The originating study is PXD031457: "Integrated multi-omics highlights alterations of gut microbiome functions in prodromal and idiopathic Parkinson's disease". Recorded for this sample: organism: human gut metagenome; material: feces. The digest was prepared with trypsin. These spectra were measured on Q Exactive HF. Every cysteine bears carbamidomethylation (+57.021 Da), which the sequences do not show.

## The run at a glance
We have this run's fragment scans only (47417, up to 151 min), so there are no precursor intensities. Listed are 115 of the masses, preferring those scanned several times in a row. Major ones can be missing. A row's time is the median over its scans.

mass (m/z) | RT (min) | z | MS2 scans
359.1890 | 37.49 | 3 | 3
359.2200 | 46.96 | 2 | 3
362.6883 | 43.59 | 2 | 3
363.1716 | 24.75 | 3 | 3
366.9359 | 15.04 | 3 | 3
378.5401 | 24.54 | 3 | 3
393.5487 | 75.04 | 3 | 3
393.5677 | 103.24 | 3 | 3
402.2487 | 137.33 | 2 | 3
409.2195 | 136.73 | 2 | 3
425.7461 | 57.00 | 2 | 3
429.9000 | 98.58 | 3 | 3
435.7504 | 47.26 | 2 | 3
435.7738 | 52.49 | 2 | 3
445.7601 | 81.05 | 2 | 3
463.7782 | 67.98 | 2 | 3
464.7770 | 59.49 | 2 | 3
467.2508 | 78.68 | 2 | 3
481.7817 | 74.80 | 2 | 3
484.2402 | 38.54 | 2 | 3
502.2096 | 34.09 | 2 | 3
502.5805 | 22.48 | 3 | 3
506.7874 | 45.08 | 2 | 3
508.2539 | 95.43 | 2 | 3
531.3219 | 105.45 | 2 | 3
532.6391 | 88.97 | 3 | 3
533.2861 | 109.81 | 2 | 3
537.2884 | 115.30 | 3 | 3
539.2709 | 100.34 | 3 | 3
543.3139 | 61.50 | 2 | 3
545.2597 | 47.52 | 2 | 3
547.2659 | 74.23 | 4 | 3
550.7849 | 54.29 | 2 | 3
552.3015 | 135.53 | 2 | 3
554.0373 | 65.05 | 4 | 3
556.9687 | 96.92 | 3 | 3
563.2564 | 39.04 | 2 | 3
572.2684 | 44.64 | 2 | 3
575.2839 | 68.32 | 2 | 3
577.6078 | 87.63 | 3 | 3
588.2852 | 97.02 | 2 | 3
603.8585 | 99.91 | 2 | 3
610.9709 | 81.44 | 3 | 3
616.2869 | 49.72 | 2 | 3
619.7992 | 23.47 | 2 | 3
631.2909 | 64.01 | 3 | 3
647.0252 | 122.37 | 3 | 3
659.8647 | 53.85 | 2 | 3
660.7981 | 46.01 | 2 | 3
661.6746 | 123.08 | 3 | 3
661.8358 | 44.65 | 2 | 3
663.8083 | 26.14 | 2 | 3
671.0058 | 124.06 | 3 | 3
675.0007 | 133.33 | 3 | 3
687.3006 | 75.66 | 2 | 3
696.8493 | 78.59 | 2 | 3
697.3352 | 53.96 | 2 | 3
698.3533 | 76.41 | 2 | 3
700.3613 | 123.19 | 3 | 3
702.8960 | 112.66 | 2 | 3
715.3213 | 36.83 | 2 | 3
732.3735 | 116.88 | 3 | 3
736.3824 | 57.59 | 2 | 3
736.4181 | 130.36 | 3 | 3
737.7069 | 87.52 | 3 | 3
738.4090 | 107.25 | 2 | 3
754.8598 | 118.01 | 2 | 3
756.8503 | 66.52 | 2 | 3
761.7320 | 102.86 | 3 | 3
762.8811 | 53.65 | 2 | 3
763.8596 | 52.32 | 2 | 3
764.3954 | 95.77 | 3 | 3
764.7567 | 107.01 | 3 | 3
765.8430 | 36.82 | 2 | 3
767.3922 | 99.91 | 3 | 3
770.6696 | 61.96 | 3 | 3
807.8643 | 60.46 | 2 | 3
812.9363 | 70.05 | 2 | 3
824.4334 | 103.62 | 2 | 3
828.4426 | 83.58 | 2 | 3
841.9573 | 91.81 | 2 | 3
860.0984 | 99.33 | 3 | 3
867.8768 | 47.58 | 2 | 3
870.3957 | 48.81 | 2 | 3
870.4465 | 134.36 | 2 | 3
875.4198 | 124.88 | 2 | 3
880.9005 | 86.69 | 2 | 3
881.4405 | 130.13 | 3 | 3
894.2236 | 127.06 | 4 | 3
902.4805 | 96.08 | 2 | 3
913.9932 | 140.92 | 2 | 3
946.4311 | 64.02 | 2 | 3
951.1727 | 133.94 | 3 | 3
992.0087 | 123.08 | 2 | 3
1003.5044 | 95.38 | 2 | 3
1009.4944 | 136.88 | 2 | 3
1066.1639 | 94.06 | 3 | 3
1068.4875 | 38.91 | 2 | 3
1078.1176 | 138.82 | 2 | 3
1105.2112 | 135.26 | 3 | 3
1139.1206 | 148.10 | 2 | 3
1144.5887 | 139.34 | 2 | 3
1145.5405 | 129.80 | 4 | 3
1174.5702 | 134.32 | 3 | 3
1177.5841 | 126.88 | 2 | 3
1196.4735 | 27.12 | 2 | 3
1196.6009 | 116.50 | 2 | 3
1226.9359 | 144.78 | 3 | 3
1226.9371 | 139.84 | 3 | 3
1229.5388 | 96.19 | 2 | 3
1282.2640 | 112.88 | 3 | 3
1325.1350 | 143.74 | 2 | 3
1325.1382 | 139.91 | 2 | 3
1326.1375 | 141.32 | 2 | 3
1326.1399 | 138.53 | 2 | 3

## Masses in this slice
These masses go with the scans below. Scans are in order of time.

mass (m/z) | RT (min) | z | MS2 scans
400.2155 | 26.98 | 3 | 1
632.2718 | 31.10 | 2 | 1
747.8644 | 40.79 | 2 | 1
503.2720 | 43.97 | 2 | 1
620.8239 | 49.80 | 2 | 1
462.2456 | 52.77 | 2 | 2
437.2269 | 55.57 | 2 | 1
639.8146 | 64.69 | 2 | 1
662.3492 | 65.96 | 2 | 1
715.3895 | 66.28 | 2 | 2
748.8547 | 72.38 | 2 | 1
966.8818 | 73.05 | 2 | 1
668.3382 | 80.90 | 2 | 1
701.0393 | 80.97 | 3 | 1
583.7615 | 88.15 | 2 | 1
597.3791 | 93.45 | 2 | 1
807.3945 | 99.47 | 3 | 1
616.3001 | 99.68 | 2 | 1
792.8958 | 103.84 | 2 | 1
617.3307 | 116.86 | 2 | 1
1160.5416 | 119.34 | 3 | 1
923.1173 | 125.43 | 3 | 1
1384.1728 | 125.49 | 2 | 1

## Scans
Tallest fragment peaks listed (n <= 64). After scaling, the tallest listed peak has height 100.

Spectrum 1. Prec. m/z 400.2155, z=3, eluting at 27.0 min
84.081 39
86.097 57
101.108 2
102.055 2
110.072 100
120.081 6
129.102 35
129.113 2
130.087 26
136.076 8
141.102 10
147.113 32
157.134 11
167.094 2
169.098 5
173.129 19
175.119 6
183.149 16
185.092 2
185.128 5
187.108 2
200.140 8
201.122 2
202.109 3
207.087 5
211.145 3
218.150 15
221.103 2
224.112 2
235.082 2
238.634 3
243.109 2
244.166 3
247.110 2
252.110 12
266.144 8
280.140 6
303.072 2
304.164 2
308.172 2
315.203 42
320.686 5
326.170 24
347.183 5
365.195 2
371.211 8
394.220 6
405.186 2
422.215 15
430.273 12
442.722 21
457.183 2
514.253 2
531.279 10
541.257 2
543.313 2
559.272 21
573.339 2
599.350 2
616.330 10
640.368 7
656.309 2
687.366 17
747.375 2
Peak labels: y1 +K at 147.113 | y2 +A at 218.150 | y3 +P at 315.203 | y5 +ID at 543.313 | y6 +P at 640.368 | y6²⁺ at 320.686 | b2 +HN at 252.110 | b3 +L at 365.195 | b4 +G at 422.215 | b5 +H at 559.272 | b5²⁺ at 280.140 | b8²⁺ +PID at 442.722 | y1-H2O at 129.102 | y1-NH3 at 130.087 | y2-H2O at 200.140 | y2-NH3 at 201.122 | b2-NH3 at 235.082 | b3-H2O at 347.183 | b4-NH3 at 405.186 | a2 at 224.112 | a4 at 394.220 | a5 at 531.279 | internal PA-CO at 141.102 | internal PA at 169.098 | internal PI-CO at 183.149 | internal PI at 211.145 | internal LGH at 308.172 | internal PID at 326.170 | immonium K-NH3 at 84.081 | immonium L/I at 86.097 | immonium K at 101.108 | immonium H at 110.072
Top candidate: HNLGHPIDPAK (near certain)

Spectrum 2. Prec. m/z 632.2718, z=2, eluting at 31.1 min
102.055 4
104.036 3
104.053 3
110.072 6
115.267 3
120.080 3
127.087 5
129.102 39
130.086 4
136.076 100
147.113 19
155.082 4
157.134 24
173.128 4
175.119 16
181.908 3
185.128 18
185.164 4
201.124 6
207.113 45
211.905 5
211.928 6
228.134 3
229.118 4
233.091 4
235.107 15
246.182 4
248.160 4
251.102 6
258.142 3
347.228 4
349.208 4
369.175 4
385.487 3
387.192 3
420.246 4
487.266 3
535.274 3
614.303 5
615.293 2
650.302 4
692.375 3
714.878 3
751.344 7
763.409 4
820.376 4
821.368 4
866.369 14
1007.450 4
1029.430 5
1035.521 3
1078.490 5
Peak labels: y1 +K at 147.113 | y2 +T at 248.160 | y3 +T at 349.208 | y4 +A at 420.246 | y5 +D at 535.274 | y6 +D at 650.302 | y7 +T at 751.344 | y8 +D at 866.369 | y9 +Y at 1029.430 | b2 +AY at 235.107 | y1-H2O at 129.102 | y1-NH3 at 130.086 | a2 at 207.113 | immonium Y at 136.076
Top candidate: AYYDTDDATTK (near certain)

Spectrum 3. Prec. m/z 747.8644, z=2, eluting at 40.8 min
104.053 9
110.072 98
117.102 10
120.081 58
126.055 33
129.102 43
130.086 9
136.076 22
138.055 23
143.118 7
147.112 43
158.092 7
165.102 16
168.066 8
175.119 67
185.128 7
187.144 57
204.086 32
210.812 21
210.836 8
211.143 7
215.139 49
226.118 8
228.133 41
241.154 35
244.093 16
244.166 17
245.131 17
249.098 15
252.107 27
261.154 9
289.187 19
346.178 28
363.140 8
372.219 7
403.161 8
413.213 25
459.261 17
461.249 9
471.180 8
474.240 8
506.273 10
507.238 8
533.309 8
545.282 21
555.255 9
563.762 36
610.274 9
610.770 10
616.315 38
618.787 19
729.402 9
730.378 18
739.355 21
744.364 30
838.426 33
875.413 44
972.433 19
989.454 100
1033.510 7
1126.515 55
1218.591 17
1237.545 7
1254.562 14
Peak labels: y1 +R at 175.119 | y4 +NAN at 474.240 | y5 +A at 545.282 | y6 +A at 616.315 | y7 +Q at 744.364 | y8 +M at 875.413 | y9 +N at 989.454 | y10 +H at 1126.515 | y10²⁺ at 563.762 | y11 +Q at 1254.562 | b2 +[+42.0106]-VV at 241.154 | b4 +QH at 506.273 | y1-NH3 at 158.092 | y9-NH3 at 972.433 | y10-NH3²⁺ at 555.255 | y11-NH3 at 1237.545 | precursor-NH3²⁺ at 739.355 | internal VQ at 228.133 | internal HN at 252.107 | immonium M at 104.053 | immonium H at 110.072
Top candidate: [+42.0106]-VVQHNMQAANANR (near certain)

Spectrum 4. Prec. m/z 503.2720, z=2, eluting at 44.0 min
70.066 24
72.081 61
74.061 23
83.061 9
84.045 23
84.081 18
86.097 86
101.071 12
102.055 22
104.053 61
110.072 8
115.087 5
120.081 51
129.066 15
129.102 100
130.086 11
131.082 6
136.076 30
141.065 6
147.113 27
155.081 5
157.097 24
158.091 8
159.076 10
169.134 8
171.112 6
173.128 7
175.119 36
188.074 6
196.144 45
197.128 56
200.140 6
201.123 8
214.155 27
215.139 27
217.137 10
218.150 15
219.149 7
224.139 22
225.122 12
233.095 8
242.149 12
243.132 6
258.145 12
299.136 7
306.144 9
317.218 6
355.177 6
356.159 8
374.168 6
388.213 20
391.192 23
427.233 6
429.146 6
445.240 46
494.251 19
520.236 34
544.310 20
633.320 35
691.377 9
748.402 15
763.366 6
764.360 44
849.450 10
Peak labels: y1 +K at 147.113 | y5 at 445.240 | y6 +V at 544.310 | y7 +F at 691.377 | y8 +G at 748.402 | y9 +T at 849.450 | b2 +GV at 157.097 | b3 +T at 258.145 | y1-NH3 at 130.086 | y5-H2O at 427.233 | a2 at 129.102 | internal GPGS at 299.136 | internal TGF at 306.144 | immonium P at 70.066 | immonium V at 72.081 | immonium T at 74.061 | immonium K-NH3 at 84.081 | immonium F at 120.081
Top candidate: GVTGFVGPGSK (near certain)

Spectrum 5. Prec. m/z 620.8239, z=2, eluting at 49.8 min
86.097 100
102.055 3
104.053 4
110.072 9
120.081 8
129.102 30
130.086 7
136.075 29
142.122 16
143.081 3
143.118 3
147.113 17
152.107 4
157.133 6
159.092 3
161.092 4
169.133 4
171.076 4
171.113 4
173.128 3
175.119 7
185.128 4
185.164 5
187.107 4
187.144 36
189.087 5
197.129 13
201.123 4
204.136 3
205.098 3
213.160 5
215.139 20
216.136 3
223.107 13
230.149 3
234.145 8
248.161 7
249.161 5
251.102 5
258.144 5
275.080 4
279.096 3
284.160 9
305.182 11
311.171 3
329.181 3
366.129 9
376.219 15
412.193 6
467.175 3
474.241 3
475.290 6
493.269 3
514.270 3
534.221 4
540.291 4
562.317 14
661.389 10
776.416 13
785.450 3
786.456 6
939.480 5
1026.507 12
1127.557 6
Peak labels: y1 +K at 147.113 | y2 +S at 234.145 | y3 +A at 305.182 | y4 +A at 376.219 | y5 +V at 475.290 | y6 +S at 562.317 | y7 +V at 661.389 | y8 +D at 776.416 | y9 +Y at 939.480 | y10 +S at 1026.507 | y11 +T at 1127.557 | b2 +IT at 215.139 | y1-H2O at 129.102 | y1-NH3 at 130.086 | y2-H2O at 216.136 | b2-H2O at 197.129 | b3-H2O at 284.160 | a2 at 187.144 | internal AA at 143.081 | internal VA-CO at 143.118 | internal TS-CO at 161.092 | internal TS-H2O at 171.076 | internal VA at 171.113 | internal VS at 187.107 | internal TS at 189.087 | internal SY-CO at 223.107 | internal SY at 251.102 | internal SVA at 258.144 | internal YD at 279.096 | internal SVAA at 329.181 | internal SYD at 366.129 | internal TSYD at 467.175 | immonium L/I at 86.097 | immonium Y at 136.075
Top candidate: ITSYDVSVAASK (near certain)

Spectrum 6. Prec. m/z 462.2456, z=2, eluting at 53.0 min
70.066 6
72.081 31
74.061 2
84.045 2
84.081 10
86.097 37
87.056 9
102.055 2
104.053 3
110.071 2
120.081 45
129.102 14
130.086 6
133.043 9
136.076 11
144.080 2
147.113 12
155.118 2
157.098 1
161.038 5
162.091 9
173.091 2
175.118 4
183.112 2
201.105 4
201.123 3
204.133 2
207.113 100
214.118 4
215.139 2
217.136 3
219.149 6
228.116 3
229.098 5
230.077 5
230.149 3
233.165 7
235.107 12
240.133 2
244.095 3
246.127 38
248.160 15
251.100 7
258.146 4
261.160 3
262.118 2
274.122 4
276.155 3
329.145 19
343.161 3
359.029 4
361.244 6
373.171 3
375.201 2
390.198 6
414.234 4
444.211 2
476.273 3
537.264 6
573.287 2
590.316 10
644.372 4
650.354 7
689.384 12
Peak labels: y1 +K at 147.113 | y2 +T at 248.160 | y3 +L at 361.244 | y4 +D at 476.273 | y5 +N at 590.316 | y6 +V at 689.384 | b2 +SF at 235.107 | y1-H2O at 129.102 | y1-NH3 at 130.086 | y2-H2O at 230.149 | y5-NH3 at 573.287 | a2 at 207.113 | internal VN at 214.118 | internal LT at 215.139 | internal ND at 230.077 | internal VND at 329.145 | internal NDL at 343.161 | internal NDLT at 444.211 | immonium V at 72.081 | immonium T at 74.061 | immonium K-NH3 at 84.081 | immonium L/I at 86.097 | immonium N at 87.056 | immonium F at 120.081
Top candidate: SFVNDLTK (near certain)

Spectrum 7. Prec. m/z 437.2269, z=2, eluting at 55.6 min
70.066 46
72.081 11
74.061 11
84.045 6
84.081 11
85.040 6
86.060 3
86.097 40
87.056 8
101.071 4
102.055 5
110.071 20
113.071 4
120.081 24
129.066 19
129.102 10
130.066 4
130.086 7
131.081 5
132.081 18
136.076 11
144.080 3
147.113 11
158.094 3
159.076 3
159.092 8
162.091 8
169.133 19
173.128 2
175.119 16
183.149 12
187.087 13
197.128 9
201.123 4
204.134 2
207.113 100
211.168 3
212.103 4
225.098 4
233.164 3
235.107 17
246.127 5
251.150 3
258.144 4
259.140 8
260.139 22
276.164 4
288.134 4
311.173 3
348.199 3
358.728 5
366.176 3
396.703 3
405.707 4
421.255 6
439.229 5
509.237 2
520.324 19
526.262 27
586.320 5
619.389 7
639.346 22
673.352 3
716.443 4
Peak labels: y1 +R at 175.119 | y2 +T at 276.164 | y3 +Y at 439.229 | y4 +S at 526.262 | y5 +L at 639.346 | b2 +SF at 235.107 | y1-NH3 at 158.094 | y2-NH3 at 259.140 | y4-NH3 at 509.237 | y5-H2O²⁺ at 311.173 | a2 at 207.113 | internal LS-CO at 173.128 | internal LS at 201.123 | immonium T at 74.061 | immonium L/I at 86.097 | immonium F at 120.081 | immonium Y at 136.076
Top candidate: SFLSYTR (near certain)

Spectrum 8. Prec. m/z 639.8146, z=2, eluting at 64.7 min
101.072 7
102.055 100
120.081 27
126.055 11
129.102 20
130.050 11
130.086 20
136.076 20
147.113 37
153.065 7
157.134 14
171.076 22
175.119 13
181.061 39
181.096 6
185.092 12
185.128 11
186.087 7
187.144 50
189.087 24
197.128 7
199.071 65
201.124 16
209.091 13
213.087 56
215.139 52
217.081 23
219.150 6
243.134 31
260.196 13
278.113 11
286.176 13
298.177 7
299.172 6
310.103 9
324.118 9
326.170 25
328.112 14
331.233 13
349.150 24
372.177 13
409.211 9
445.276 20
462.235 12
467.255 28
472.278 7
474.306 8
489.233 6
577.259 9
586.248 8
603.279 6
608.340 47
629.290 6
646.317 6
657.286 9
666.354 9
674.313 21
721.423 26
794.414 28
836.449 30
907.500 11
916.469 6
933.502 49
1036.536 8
Peak labels: y1 +K at 147.113 | y2 +I at 260.196 | y3 +A at 331.233 | y4 +N at 445.276 | y5 +Y at 608.340 | y6 +I at 721.423 | y7 +D at 836.449 | y8 +P at 933.502 | y8²⁺ at 467.255 | b2 +ES at 217.081 | y1-H2O at 129.102 | y1-NH3 at 130.086 | y8-NH3 at 916.469 | b2-H2O at 199.071 | b3-H2O at 328.112 | a1 at 102.055 | a2 at 189.087 | internal AI-CO at 157.134 | internal PD-CO at 185.092 | internal AI at 185.128 | internal NA at 186.087 | internal PD at 213.087 | internal YN at 278.113 | internal NAI at 299.172 | internal PDI at 326.170 | internal YNA at 349.150 | internal IYNA at 462.235 | internal PDIY at 489.233 | internal PDIYN at 603.279 | internal PDIYNA at 674.313 | immonium Y at 136.076
Top candidate: ESEPDIYNAIK (near certain)

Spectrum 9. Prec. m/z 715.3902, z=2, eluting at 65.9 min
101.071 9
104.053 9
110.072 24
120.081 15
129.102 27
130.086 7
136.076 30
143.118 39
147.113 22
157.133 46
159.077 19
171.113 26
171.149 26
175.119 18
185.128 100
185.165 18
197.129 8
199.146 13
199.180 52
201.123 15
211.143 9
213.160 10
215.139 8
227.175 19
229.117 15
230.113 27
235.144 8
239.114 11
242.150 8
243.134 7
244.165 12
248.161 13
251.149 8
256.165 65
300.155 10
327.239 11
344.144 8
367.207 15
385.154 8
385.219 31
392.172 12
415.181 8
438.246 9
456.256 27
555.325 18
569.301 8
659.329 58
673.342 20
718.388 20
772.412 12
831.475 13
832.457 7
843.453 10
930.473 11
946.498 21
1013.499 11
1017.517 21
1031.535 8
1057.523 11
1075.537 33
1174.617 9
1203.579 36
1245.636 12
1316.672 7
Peak labels: y1 +K at 147.113 | y2 +T at 248.161 | y3 +H at 385.219 | y4 +A at 456.256 | y5 +V at 555.325 | y6 +Y at 718.388 | y7 +L at 831.475 | y8 +D at 946.498 | y9 +E at 1075.537 | y10 +V at 1174.617 | y11 +A at 1245.636 | y12 +A at 1316.672 | b2 +IA at 185.128 | b3 +A at 256.165 | y1-H2O at 129.102 | y1-NH3 at 130.086 | y3-H2O at 367.207 | y4-H2O at 438.246 | y9-H2O at 1057.523 | a2 at 157.133 | internal AV-CO at 143.118 | internal AV at 171.113 | internal VE-CO at 201.123 | internal VE at 229.117 | internal HT at 239.114 | internal AAV at 242.150 | internal AVE at 300.155 | internal VED at 344.144 | internal AVED at 415.181 | immonium H at 110.072 | immonium Y at 136.076
Top candidate: IAAVEDLYVAHTK (near certain)

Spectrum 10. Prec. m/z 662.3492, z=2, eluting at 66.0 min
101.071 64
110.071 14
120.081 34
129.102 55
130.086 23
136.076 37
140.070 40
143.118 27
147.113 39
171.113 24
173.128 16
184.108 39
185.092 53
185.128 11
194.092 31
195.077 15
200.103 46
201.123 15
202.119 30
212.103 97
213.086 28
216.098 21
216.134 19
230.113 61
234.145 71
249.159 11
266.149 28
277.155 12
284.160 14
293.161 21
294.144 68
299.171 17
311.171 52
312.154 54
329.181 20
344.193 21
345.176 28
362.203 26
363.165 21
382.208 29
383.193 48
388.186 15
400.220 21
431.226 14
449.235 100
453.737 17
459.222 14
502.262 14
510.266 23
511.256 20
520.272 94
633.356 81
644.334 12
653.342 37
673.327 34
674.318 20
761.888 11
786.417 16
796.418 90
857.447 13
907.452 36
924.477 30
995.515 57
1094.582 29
Peak labels: y1 +K at 147.113 | y2 +S at 234.145 | y3 +Q at 362.203 | y4 +S at 449.235 | y5 +A at 520.272 | y6 +L at 633.356 | y7 +Y at 796.418 | y8 +Q at 924.477 | y9 +A at 995.515 | y10 +V at 1094.582 | b2 +QT at 230.113 | b3 +V at 329.181 | b4 +A at 400.220 | y1-H2O at 129.102 | y1-NH3 at 130.086 | y2-H2O at 216.134 | y3-H2O at 344.193 | y3-NH3 at 345.176 | y4-H2O at 431.226 | y5-H2O at 502.262 | y8-NH3 at 907.452 | y8-H2O²⁺ at 453.737 | b2-H2O at 212.103 | b2-NH3 at 213.086 | b3-H2O at 311.171 | b3-NH3 at 312.154 | b4-H2O at 382.208 | b4-NH3 at 383.193 | b5-H2O at 510.266 | b5-NH3 at 511.256 | b6-H2O at 673.327 | b6-NH3 at 674.318 | b7-H2O at 786.417 | b8-H2O at 857.447 | a1 at 101.071 | a2 at 202.119 | precursor-H2O²⁺ at 653.342 | internal VA-CO at 143.118 | internal VA at 171.113 | internal TV-CO at 173.128 | internal LA at 185.128 | internal AQ at 200.103 | internal TV at 201.123 | internal SQ at 216.098 | internal YL-CO at 249.159 | internal YL at 277.155 | internal VAQ at 299.171 | internal AQY at 363.165 | immonium Y at 136.076
Top candidate: QTVAQYLASQSK (near certain)

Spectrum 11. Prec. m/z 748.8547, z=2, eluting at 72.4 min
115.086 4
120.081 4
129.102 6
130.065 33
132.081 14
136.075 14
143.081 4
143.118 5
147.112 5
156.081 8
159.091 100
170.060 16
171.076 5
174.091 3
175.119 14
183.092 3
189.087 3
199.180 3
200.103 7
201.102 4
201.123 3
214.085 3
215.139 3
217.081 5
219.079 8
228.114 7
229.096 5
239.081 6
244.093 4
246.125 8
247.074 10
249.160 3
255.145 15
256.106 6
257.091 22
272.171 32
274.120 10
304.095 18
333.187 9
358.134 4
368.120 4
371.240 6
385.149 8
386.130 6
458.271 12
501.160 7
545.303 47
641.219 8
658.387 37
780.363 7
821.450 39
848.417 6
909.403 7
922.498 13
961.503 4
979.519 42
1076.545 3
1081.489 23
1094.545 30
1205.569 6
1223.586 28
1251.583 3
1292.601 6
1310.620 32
Peak labels: y1 +R at 175.119 | y2 +P at 272.171 | y3 +V at 371.240 | y4 +S at 458.271 | y5 +S at 545.303 | y6 +L at 658.387 | y7 +Y at 821.450 | y8 +T at 922.498 | y9 +G at 979.519 | y10 +D at 1094.545 | y11 +E at 1223.586 | y12 +S at 1310.620 | b2 +WS at 274.120 | y2-NH3 at 255.145 | y9-H2O at 961.503 | y10-H2O at 1076.545 | y11-H2O at 1205.569 | y12-H2O at 1292.601 | b2-H2O at 256.106 | b3-H2O at 385.149 | a2 at 246.125 | internal SE-CO at 189.087 | internal LS at 201.123 | internal SE at 217.081 | immonium Y at 136.075 | immonium W at 159.091
Top candidate: WSEDGTYLSSVPR (near certain)

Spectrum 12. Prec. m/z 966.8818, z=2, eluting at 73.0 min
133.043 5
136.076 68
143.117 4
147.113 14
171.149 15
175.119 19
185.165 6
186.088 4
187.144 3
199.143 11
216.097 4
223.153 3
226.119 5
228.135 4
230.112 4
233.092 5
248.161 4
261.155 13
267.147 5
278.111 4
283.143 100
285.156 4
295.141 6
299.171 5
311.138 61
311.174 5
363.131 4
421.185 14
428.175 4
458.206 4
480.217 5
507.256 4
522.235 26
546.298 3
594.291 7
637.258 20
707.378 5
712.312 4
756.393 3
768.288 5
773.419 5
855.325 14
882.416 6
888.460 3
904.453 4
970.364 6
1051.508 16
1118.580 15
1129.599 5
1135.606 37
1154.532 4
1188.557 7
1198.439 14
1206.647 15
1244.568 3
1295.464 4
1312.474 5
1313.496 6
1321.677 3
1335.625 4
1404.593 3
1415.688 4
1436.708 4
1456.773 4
Peak labels: y1 +K at 147.113 | y2 +N at 261.155 | y3 +C at 421.185 | y4 +T at 522.235 | y5 +D at 637.258 | y6 +M at 768.288 | y7 +S at 855.325 | y8 +D at 970.364 | y11 +GGN at 1198.439 | y12 +N at 1312.474 | b2 +YF at 311.138 | b3 +F at 458.206 | y12-NH3 at 1295.464 | a2 at 283.143 | internal FF-CO at 267.147 | internal YN at 278.111 | internal FF at 295.141 | immonium C(cam) at 133.043 | immonium Y at 136.076
Top candidate: YFFYNGGNDSMDTCNK (near certain)

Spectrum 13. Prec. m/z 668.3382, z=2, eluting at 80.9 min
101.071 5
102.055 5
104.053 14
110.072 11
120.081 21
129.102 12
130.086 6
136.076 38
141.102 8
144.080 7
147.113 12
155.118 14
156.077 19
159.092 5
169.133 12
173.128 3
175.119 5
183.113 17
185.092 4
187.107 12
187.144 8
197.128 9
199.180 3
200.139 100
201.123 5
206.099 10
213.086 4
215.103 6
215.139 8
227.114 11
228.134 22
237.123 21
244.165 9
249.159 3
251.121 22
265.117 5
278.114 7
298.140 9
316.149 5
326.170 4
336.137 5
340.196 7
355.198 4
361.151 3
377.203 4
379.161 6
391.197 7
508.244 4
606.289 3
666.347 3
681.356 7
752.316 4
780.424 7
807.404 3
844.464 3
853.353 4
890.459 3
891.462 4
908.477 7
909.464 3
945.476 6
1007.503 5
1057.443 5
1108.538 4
Peak labels: y1 +H at 156.077 | y2 +A at 227.114 | y3 +L at 340.196 | y9 at 945.476 | y10 +Y at 1108.538 | b2 +NI at 228.134 | b3 +Y at 391.197 | b6 +GGT at 606.289 | b7-NH3 at 752.316 | a2 at 200.139 | internal YGG at 278.114 | internal TYN-H2O at 361.151 | internal TYN at 379.161 | immonium H at 110.072 | immonium Y at 136.076
Top candidate: NIYGGTYNLLAH (near certain)

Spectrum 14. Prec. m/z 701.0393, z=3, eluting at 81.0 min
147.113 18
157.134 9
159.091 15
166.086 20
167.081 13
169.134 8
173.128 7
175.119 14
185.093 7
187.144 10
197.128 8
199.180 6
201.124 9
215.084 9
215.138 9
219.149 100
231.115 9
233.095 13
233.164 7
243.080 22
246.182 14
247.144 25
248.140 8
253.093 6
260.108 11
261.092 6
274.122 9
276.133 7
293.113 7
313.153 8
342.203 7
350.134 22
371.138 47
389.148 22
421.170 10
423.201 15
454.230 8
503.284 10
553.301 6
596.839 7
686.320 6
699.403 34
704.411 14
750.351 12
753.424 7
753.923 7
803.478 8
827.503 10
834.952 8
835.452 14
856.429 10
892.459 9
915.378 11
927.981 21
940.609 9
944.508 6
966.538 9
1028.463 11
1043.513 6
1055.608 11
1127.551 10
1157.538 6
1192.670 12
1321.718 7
Peak labels: y1 +K at 147.113 | y2 +V at 246.182 | y5 +GAE at 503.284 | y7 +PV at 699.403 | y8 +K at 827.503 | y10 +DI at 1055.608 | y11 +H at 1192.670 | y11²⁺ at 596.839 | y12 +E at 1321.718 | y14²⁺ +AL at 753.424 | y15²⁺ +Y at 834.952 | y16²⁺ +D at 892.459 | y17²⁺ +A at 927.981 | b2 +FV at 247.144 | a2 at 219.149 | internal ADY at 350.134 | internal ADYA at 421.170 | internal PVGAE at 454.230 | internal PVGAEV at 553.301 | y14²⁺+i at 753.923 | y15²⁺+i at 835.452
Top candidate: FVADYALEHDIKPVGAEVK (near certain)

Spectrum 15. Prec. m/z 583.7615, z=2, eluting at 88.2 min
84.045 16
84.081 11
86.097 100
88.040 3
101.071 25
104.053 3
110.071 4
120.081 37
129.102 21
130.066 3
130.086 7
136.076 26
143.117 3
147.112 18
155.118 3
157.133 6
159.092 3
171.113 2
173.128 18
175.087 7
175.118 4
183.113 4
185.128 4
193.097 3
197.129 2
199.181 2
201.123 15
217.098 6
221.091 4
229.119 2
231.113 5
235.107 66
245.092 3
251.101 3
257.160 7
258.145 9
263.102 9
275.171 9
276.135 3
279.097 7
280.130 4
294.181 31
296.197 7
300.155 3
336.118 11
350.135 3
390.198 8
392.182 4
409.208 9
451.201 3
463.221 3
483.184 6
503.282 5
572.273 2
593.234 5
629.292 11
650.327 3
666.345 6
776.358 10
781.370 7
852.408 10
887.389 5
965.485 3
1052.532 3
Peak labels: y1 +K at 147.112 | y2 +F at 294.181 | y3 +D at 409.208 | y4 +Y at 572.273 | y5 +G at 629.292 | y6 +F at 776.358 | b2 +DF at 263.102 | y1-H2O at 129.102 | y1-NH3 at 130.086 | y3-NH3 at 392.182 | y7-NH3 at 887.389 | b2-H2O at 245.092 | a1 at 88.040 | a2 at 235.107 | internal GYD at 336.118 | internal FGYD at 483.184 | immonium Q-NH3 at 84.045 | immonium K-NH3 at 84.081 | immonium Q at 101.071 | immonium F at 120.081 | immonium Y at 136.076
Top candidate: DFQFGYDFK (near certain)

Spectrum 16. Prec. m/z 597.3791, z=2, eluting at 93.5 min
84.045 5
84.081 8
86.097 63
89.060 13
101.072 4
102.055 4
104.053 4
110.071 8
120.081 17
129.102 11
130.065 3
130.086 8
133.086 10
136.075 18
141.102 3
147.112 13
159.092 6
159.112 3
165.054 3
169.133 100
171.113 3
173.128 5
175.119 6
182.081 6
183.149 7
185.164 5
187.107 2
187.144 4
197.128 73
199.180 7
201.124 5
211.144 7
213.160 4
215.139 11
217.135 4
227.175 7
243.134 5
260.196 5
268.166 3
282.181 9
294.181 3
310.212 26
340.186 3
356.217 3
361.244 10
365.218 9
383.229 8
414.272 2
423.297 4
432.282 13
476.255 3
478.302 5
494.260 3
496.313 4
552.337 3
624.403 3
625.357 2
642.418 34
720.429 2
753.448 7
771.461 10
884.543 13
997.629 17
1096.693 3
Peak labels: y1 +K at 147.112 | y2 +L at 260.196 | y3 +T at 361.244 | y4 +A at 432.282 | y6 +PI at 642.418 | y7 +E at 771.461 | y8 +L at 884.543 | y9 +L at 997.629 | y10 +V at 1096.693 | b2 +PV at 197.128 | b3 +L at 310.212 | b4 +L at 423.297 | b5 +E at 552.337 | y1-H2O at 129.102 | y1-NH3 at 130.086 | y4-H2O at 414.272 | y6-H2O at 624.403 | y7-H2O at 753.448 | a2 at 169.133 | internal PI-CO at 183.149 | internal VL-CO at 185.164 | internal TL-CO at 187.144 | internal LL-CO at 199.180 | internal PI at 211.144 | internal VL at 213.160 | internal TL at 215.139 | internal LL at 227.175 | internal LE at 243.134 | internal PIA at 282.181 | internal LEP at 340.186 | internal LLE at 356.217 | internal PIAT at 383.229 | internal PIATL at 496.313 | immonium E-H2O at 84.045 | immonium K-NH3 at 84.081 | immonium L/I at 86.097 | immonium E at 102.055
Top candidate: PVLLEPIATLK (near certain)

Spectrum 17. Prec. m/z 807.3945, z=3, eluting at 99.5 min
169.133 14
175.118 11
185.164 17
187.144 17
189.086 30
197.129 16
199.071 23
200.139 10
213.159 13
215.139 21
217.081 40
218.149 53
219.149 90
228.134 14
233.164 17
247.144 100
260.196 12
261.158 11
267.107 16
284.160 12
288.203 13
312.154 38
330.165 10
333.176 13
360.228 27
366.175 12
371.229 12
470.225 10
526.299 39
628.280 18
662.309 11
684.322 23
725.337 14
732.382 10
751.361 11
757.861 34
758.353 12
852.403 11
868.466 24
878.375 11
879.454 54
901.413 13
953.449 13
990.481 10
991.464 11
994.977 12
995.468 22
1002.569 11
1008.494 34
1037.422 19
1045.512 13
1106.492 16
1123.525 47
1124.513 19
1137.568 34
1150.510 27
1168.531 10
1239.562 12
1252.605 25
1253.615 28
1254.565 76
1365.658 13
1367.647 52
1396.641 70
Peak labels: y2 +IK at 260.196 | y4 +HE at 526.299 | y7 +GWV at 868.466 | y10 +GPD at 1137.568 | y11 +D at 1252.605 | y12 +I at 1365.658 | y18²⁺ at 994.977 | y19²⁺ +T at 1045.512 | b2 +DT at 217.081 | b3 +L at 330.165 | y3-H2O at 371.229 | y16-NH3²⁺ at 901.413 | b2-H2O at 199.071 | b3-H2O at 312.154 | b5-H2O at 470.225 | a2 at 189.086 | internal HID at 366.175 | y11+i at 1253.615
Top candidate: DTLTGIQMGHIDGPDGWVHEIK selected as M+1 (very likely)

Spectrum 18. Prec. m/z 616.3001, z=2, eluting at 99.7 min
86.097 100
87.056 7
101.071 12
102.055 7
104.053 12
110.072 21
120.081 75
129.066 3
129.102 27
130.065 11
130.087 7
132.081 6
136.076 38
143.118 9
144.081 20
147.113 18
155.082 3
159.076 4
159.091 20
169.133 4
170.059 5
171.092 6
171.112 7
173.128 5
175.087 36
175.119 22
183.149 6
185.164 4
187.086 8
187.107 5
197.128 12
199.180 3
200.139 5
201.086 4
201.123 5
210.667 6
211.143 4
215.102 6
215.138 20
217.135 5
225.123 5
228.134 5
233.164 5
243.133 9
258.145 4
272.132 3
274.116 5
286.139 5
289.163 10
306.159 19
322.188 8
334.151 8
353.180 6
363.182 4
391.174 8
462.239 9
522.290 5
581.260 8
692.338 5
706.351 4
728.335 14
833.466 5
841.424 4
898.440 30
Peak labels: y1 +R at 175.119 | y2 +N at 289.163 | y4 +YE at 581.260 | y5 +F at 728.335 | y6 +L at 841.424 | y7 +G at 898.440 | b2 +FW at 334.151 | b3 +G at 391.174 | y2-NH3 at 272.132 | a2 at 306.159 | a3 at 363.182 | internal GL-CO at 143.118 | internal GL at 171.112 | immonium L/I at 86.097 | immonium N at 87.056 | immonium E at 102.055 | immonium F at 120.081 | immonium Y at 136.076 | immonium W at 159.091
Top candidate: FWGLFYENR (near certain)

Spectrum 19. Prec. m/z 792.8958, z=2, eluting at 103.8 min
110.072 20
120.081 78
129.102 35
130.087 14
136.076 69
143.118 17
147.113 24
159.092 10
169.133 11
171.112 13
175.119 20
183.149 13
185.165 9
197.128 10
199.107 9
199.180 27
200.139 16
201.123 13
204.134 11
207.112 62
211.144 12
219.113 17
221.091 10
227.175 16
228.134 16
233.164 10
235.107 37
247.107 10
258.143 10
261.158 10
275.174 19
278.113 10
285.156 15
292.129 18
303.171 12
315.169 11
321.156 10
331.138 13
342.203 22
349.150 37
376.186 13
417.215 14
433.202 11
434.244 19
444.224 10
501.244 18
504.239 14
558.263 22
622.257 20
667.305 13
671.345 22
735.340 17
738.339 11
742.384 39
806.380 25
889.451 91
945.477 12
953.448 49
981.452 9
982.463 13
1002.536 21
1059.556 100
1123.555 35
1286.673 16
Peak labels: y1 +R at 175.119 | y5 at 622.257 | y6 +I at 735.340 | y7 +A at 806.380 | y8 +F at 953.448 | y10 +GI at 1123.555 | b2 +SF at 235.107 | b3 +G at 292.129 | b4 +G at 349.150 | y5-CH4SO at 558.263 | y6-CH4SO at 671.345 | y7-CH4SO at 742.384 | y8-CH4SO at 889.451 | y9-CH4SO at 1002.536 | y13-CH4SO at 1286.673 | b4-H2O at 331.138 | b5-H2O at 444.224 | b6-H2O at 501.244 | b11-H2O at 1059.556 | a2 at 207.112 | a4 at 321.156 | internal GGI at 228.134 | internal GGIG at 285.156 | immonium F at 120.081
Top candidate: SFGGIGIFAINEM[+15.9949]GR (near certain)

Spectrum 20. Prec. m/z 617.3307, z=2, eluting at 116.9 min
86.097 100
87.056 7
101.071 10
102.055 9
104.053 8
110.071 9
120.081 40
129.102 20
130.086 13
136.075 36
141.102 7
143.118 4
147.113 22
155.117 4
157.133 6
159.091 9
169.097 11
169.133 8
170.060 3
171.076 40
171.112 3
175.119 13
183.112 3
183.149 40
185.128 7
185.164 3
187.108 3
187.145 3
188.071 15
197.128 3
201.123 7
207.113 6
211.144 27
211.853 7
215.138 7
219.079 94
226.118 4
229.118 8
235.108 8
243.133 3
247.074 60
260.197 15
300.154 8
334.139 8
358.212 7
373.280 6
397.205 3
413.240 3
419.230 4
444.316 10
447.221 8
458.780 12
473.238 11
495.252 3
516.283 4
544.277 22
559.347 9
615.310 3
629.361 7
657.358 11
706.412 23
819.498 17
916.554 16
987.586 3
Peak labels: y1 +K at 147.113 | y2 +L at 260.197 | y3 +I at 373.280 | y4 +A at 444.316 | y5 +D at 559.347 | y6 +F at 706.412 | y7 +L at 819.498 | y8 +P at 916.554 | y8²⁺ at 458.780 | y9 +A at 987.586 | b2 +DM at 247.074 | y1-H2O at 129.102 | y1-NH3 at 130.086 | a2 at 219.079 | internal AP-CO at 141.102 | internal AI-CO at 157.133 | internal AP at 169.097 | internal PL-CO at 183.149 | internal AI at 185.128 | internal PL at 211.144 | internal DAI at 300.154 | internal FDA at 334.139 | internal PLF at 358.212 | internal DAIL at 413.240 | internal LFDA at 447.221 | internal PLFD at 473.238 | internal PLFDA at 544.277 | internal PLFDAI at 657.358 | immonium L/I at 86.097 | immonium M at 104.053 | immonium F at 120.081
Top candidate: DMAPLFDAILK (near certain)

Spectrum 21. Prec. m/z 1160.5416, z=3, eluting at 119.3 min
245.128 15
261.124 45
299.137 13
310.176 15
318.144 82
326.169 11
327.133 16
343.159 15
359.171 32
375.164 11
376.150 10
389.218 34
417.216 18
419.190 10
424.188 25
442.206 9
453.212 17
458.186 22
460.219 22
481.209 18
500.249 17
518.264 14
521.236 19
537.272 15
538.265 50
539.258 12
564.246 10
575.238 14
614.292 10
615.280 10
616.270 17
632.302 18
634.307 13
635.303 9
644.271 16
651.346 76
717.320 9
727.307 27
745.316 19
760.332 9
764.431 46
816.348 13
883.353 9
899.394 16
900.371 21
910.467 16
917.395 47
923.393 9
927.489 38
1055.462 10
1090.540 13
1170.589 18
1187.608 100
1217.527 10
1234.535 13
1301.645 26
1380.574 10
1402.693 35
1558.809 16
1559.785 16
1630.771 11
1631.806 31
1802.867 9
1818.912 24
Peak labels: y2 +YK at 310.176 | y4 +NN at 538.265 | y5 +L at 651.346 | y6 +I at 764.431 | y7 +Y at 927.489 | y8 +Y at 1090.540 | y9 +P at 1187.608 | y10 +N at 1301.645 | y11 +T at 1402.693 | y15 at 1818.912 | b3 +DLN at 343.159 | b4 +D at 458.186 | b7 +PFN at 816.348 | b8 +T at 917.395 | b11 +PGY at 1234.535 | y4-NH3 at 521.236 | y4-NH3²⁺ at 261.124 | y5-NH3 at 634.307 | y7-NH3 at 910.467 | y8-NH3²⁺ at 537.272 | y9-NH3 at 1170.589 | b8-H2O at 899.394 | b8-NH3 at 900.371 | b12-NH3 at 1380.574 | internal PF at 245.128 | internal YY-CO at 299.137 | internal PGY at 318.144 | internal YY at 327.133 | internal PFN at 359.171 | internal NPY at 375.164 | internal TPGY at 419.190 | internal PYY at 424.188 | internal PFNT at 460.219 | internal PGYY at 481.209 | internal PFNTPG at 614.292 | internal PYGVTN at 632.302 | internal PGYYY at 644.271 | internal PGYYYT at 745.316
Top candidate: DLNDPFNTPGYYYTPYGVTNPYYILNNYK (near certain)

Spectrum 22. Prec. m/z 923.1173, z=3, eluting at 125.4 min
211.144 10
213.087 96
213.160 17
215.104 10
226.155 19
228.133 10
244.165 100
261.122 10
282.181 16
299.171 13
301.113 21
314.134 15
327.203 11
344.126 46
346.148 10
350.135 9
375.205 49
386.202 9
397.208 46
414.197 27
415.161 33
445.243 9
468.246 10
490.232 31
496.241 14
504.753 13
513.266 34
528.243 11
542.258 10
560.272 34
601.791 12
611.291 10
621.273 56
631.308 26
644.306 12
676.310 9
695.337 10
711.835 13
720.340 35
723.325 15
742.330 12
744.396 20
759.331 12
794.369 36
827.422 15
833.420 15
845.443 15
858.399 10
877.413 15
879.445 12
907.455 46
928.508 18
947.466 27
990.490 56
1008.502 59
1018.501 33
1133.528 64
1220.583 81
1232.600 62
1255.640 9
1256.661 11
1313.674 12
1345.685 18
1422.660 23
Peak labels: y2 +PK at 244.165 | y3 +M at 375.205 | y4 +D at 490.232 | y5 +M at 621.273 | y6 +V at 720.340 | y7 +L at 833.420 | y8 +N at 947.466 | y9 +A at 1018.501 | y10 +D at 1133.528 | y11 +V at 1232.600 | y12 +I at 1345.685 | b2 +YP at 261.122 | b4 +LA at 445.243 | b5 +D at 560.272 | b6 +Y at 723.325 | b7 +A at 794.369 | b8 +L at 907.455 | b9 +T at 1008.502 | b11 +PD at 1220.583 | b13 +MA at 1422.660 | y2-H2O at 226.155 | b5-H2O at 542.258 | b9-H2O at 990.490 | a6 at 695.337 | internal PL at 211.144 | internal PD at 213.087 | internal IV at 213.160 | internal VD at 215.104 | internal NL at 228.133 | internal PLA at 282.181 | internal ANL at 299.171 | internal DAN at 301.113 | internal TPD at 314.134 | internal NLV at 327.203 | internal PDM at 344.126 | internal ADY at 350.135 | internal PLAD at 397.208 | internal DANL at 414.197 | internal PDMA at 415.161 | internal PDMAI at 528.243 | internal PLADYA at 631.308
Top candidate: YPLADYALTPDMAIVDANLVMDMPK (very likely)

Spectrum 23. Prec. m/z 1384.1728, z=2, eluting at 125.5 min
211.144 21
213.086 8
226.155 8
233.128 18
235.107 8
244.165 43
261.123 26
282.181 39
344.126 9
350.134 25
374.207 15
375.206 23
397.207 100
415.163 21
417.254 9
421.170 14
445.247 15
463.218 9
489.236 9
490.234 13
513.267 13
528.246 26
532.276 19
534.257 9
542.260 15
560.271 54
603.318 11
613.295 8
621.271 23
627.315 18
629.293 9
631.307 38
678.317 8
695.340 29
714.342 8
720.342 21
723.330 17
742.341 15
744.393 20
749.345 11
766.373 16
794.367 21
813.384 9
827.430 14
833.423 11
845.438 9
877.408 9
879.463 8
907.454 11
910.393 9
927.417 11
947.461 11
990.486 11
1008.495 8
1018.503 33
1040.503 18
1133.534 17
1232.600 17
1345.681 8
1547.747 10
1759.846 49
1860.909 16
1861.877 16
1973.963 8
The same neutral mass as scan 22, in a different charge state and at about the same time. Recurring here: that scan's y5, y6, y7, y8, y9, y10, y11 and y12.
Peak labels: y2 +PK at 244.165 | y3 +M at 375.206 | y4 +D at 490.234 | y5 +M at 621.271 | y6 +V at 720.342 | y7 +L at 833.423 | y8 +N at 947.461 | y9 +A at 1018.503 | y10 +D at 1133.534 | y11 +V at 1232.600 | y12 +I at 1345.681 | y14 +MA at 1547.747 | y16 +PD at 1759.846 | y17 +T at 1860.909 | y18 +L at 1973.963 | b2 +YP at 261.123 | b3 +L at 374.207 | b4 +A at 445.247 | b5 +D at 560.271 | b6 +Y at 723.330 | b7 +A at 794.367 | b8 +L at 907.454 | b9 +T at 1008.495 | y2-H2O at 226.155 | b5-H2O at 542.260 | b9-H2O at 990.486 | a2 at 233.128 | a5 at 532.276 | a6 at 695.340 | a7 at 766.373 | a8 at 879.463 | internal PL at 211.144 | internal PD at 213.086 | internal YA at 235.107 | internal PLA at 282.181 | internal PDM at 344.126 | internal ADY at 350.134 | internal PLAD at 397.207 | internal PDMA at 415.163 | internal ADYA at 421.170 | internal LADY at 463.218 | internal PDMAI at 528.246 | internal PDMAIV at 627.315 | internal PLADYA at 631.307
Top candidate: YPLADYALTPDMAIVDANLVMDMPK (near certain)

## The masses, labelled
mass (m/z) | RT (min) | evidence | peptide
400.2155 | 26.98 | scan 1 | HNLGHPIDPAK
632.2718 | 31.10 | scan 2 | AYYDTDDATTK
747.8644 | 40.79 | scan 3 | [+42.0106]-VVQHNMQAANANR
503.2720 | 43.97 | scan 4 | GVTGFVGPGSK
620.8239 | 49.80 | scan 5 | ITSYDVSVAASK
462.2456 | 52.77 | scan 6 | SFVNDLTK
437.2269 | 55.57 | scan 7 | SFLSYTR
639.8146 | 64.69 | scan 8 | ESEPDIYNAIK
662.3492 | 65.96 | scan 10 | QTVAQYLASQSK
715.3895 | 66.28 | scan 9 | IAAVEDLYVAHTK
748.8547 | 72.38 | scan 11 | WSEDGTYLSSVPR
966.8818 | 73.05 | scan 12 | YFFYNGGNDSMDTCNK
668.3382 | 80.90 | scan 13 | NIYGGTYNLLAH
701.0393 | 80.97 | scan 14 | FVADYALEHDIKPVGAEVK
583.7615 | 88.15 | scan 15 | DFQFGYDFK
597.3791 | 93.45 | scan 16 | PVLLEPIATLK
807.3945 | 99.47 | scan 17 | DTLTGIQMGHIDGPDGWVHEIK selected as M+1
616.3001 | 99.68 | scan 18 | FWGLFYENR
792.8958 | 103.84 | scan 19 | SFGGIGIFAINEM[+15.9949]GR
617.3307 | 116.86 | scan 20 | DMAPLFDAILK
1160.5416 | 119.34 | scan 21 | DLNDPFNTPGYYYTPYGVTNPYYILNNYK
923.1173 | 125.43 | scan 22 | YPLADYALTPDMAIVDANLVMDMPK
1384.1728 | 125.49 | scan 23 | YPLADYALTPDMAIVDANLVMDMPK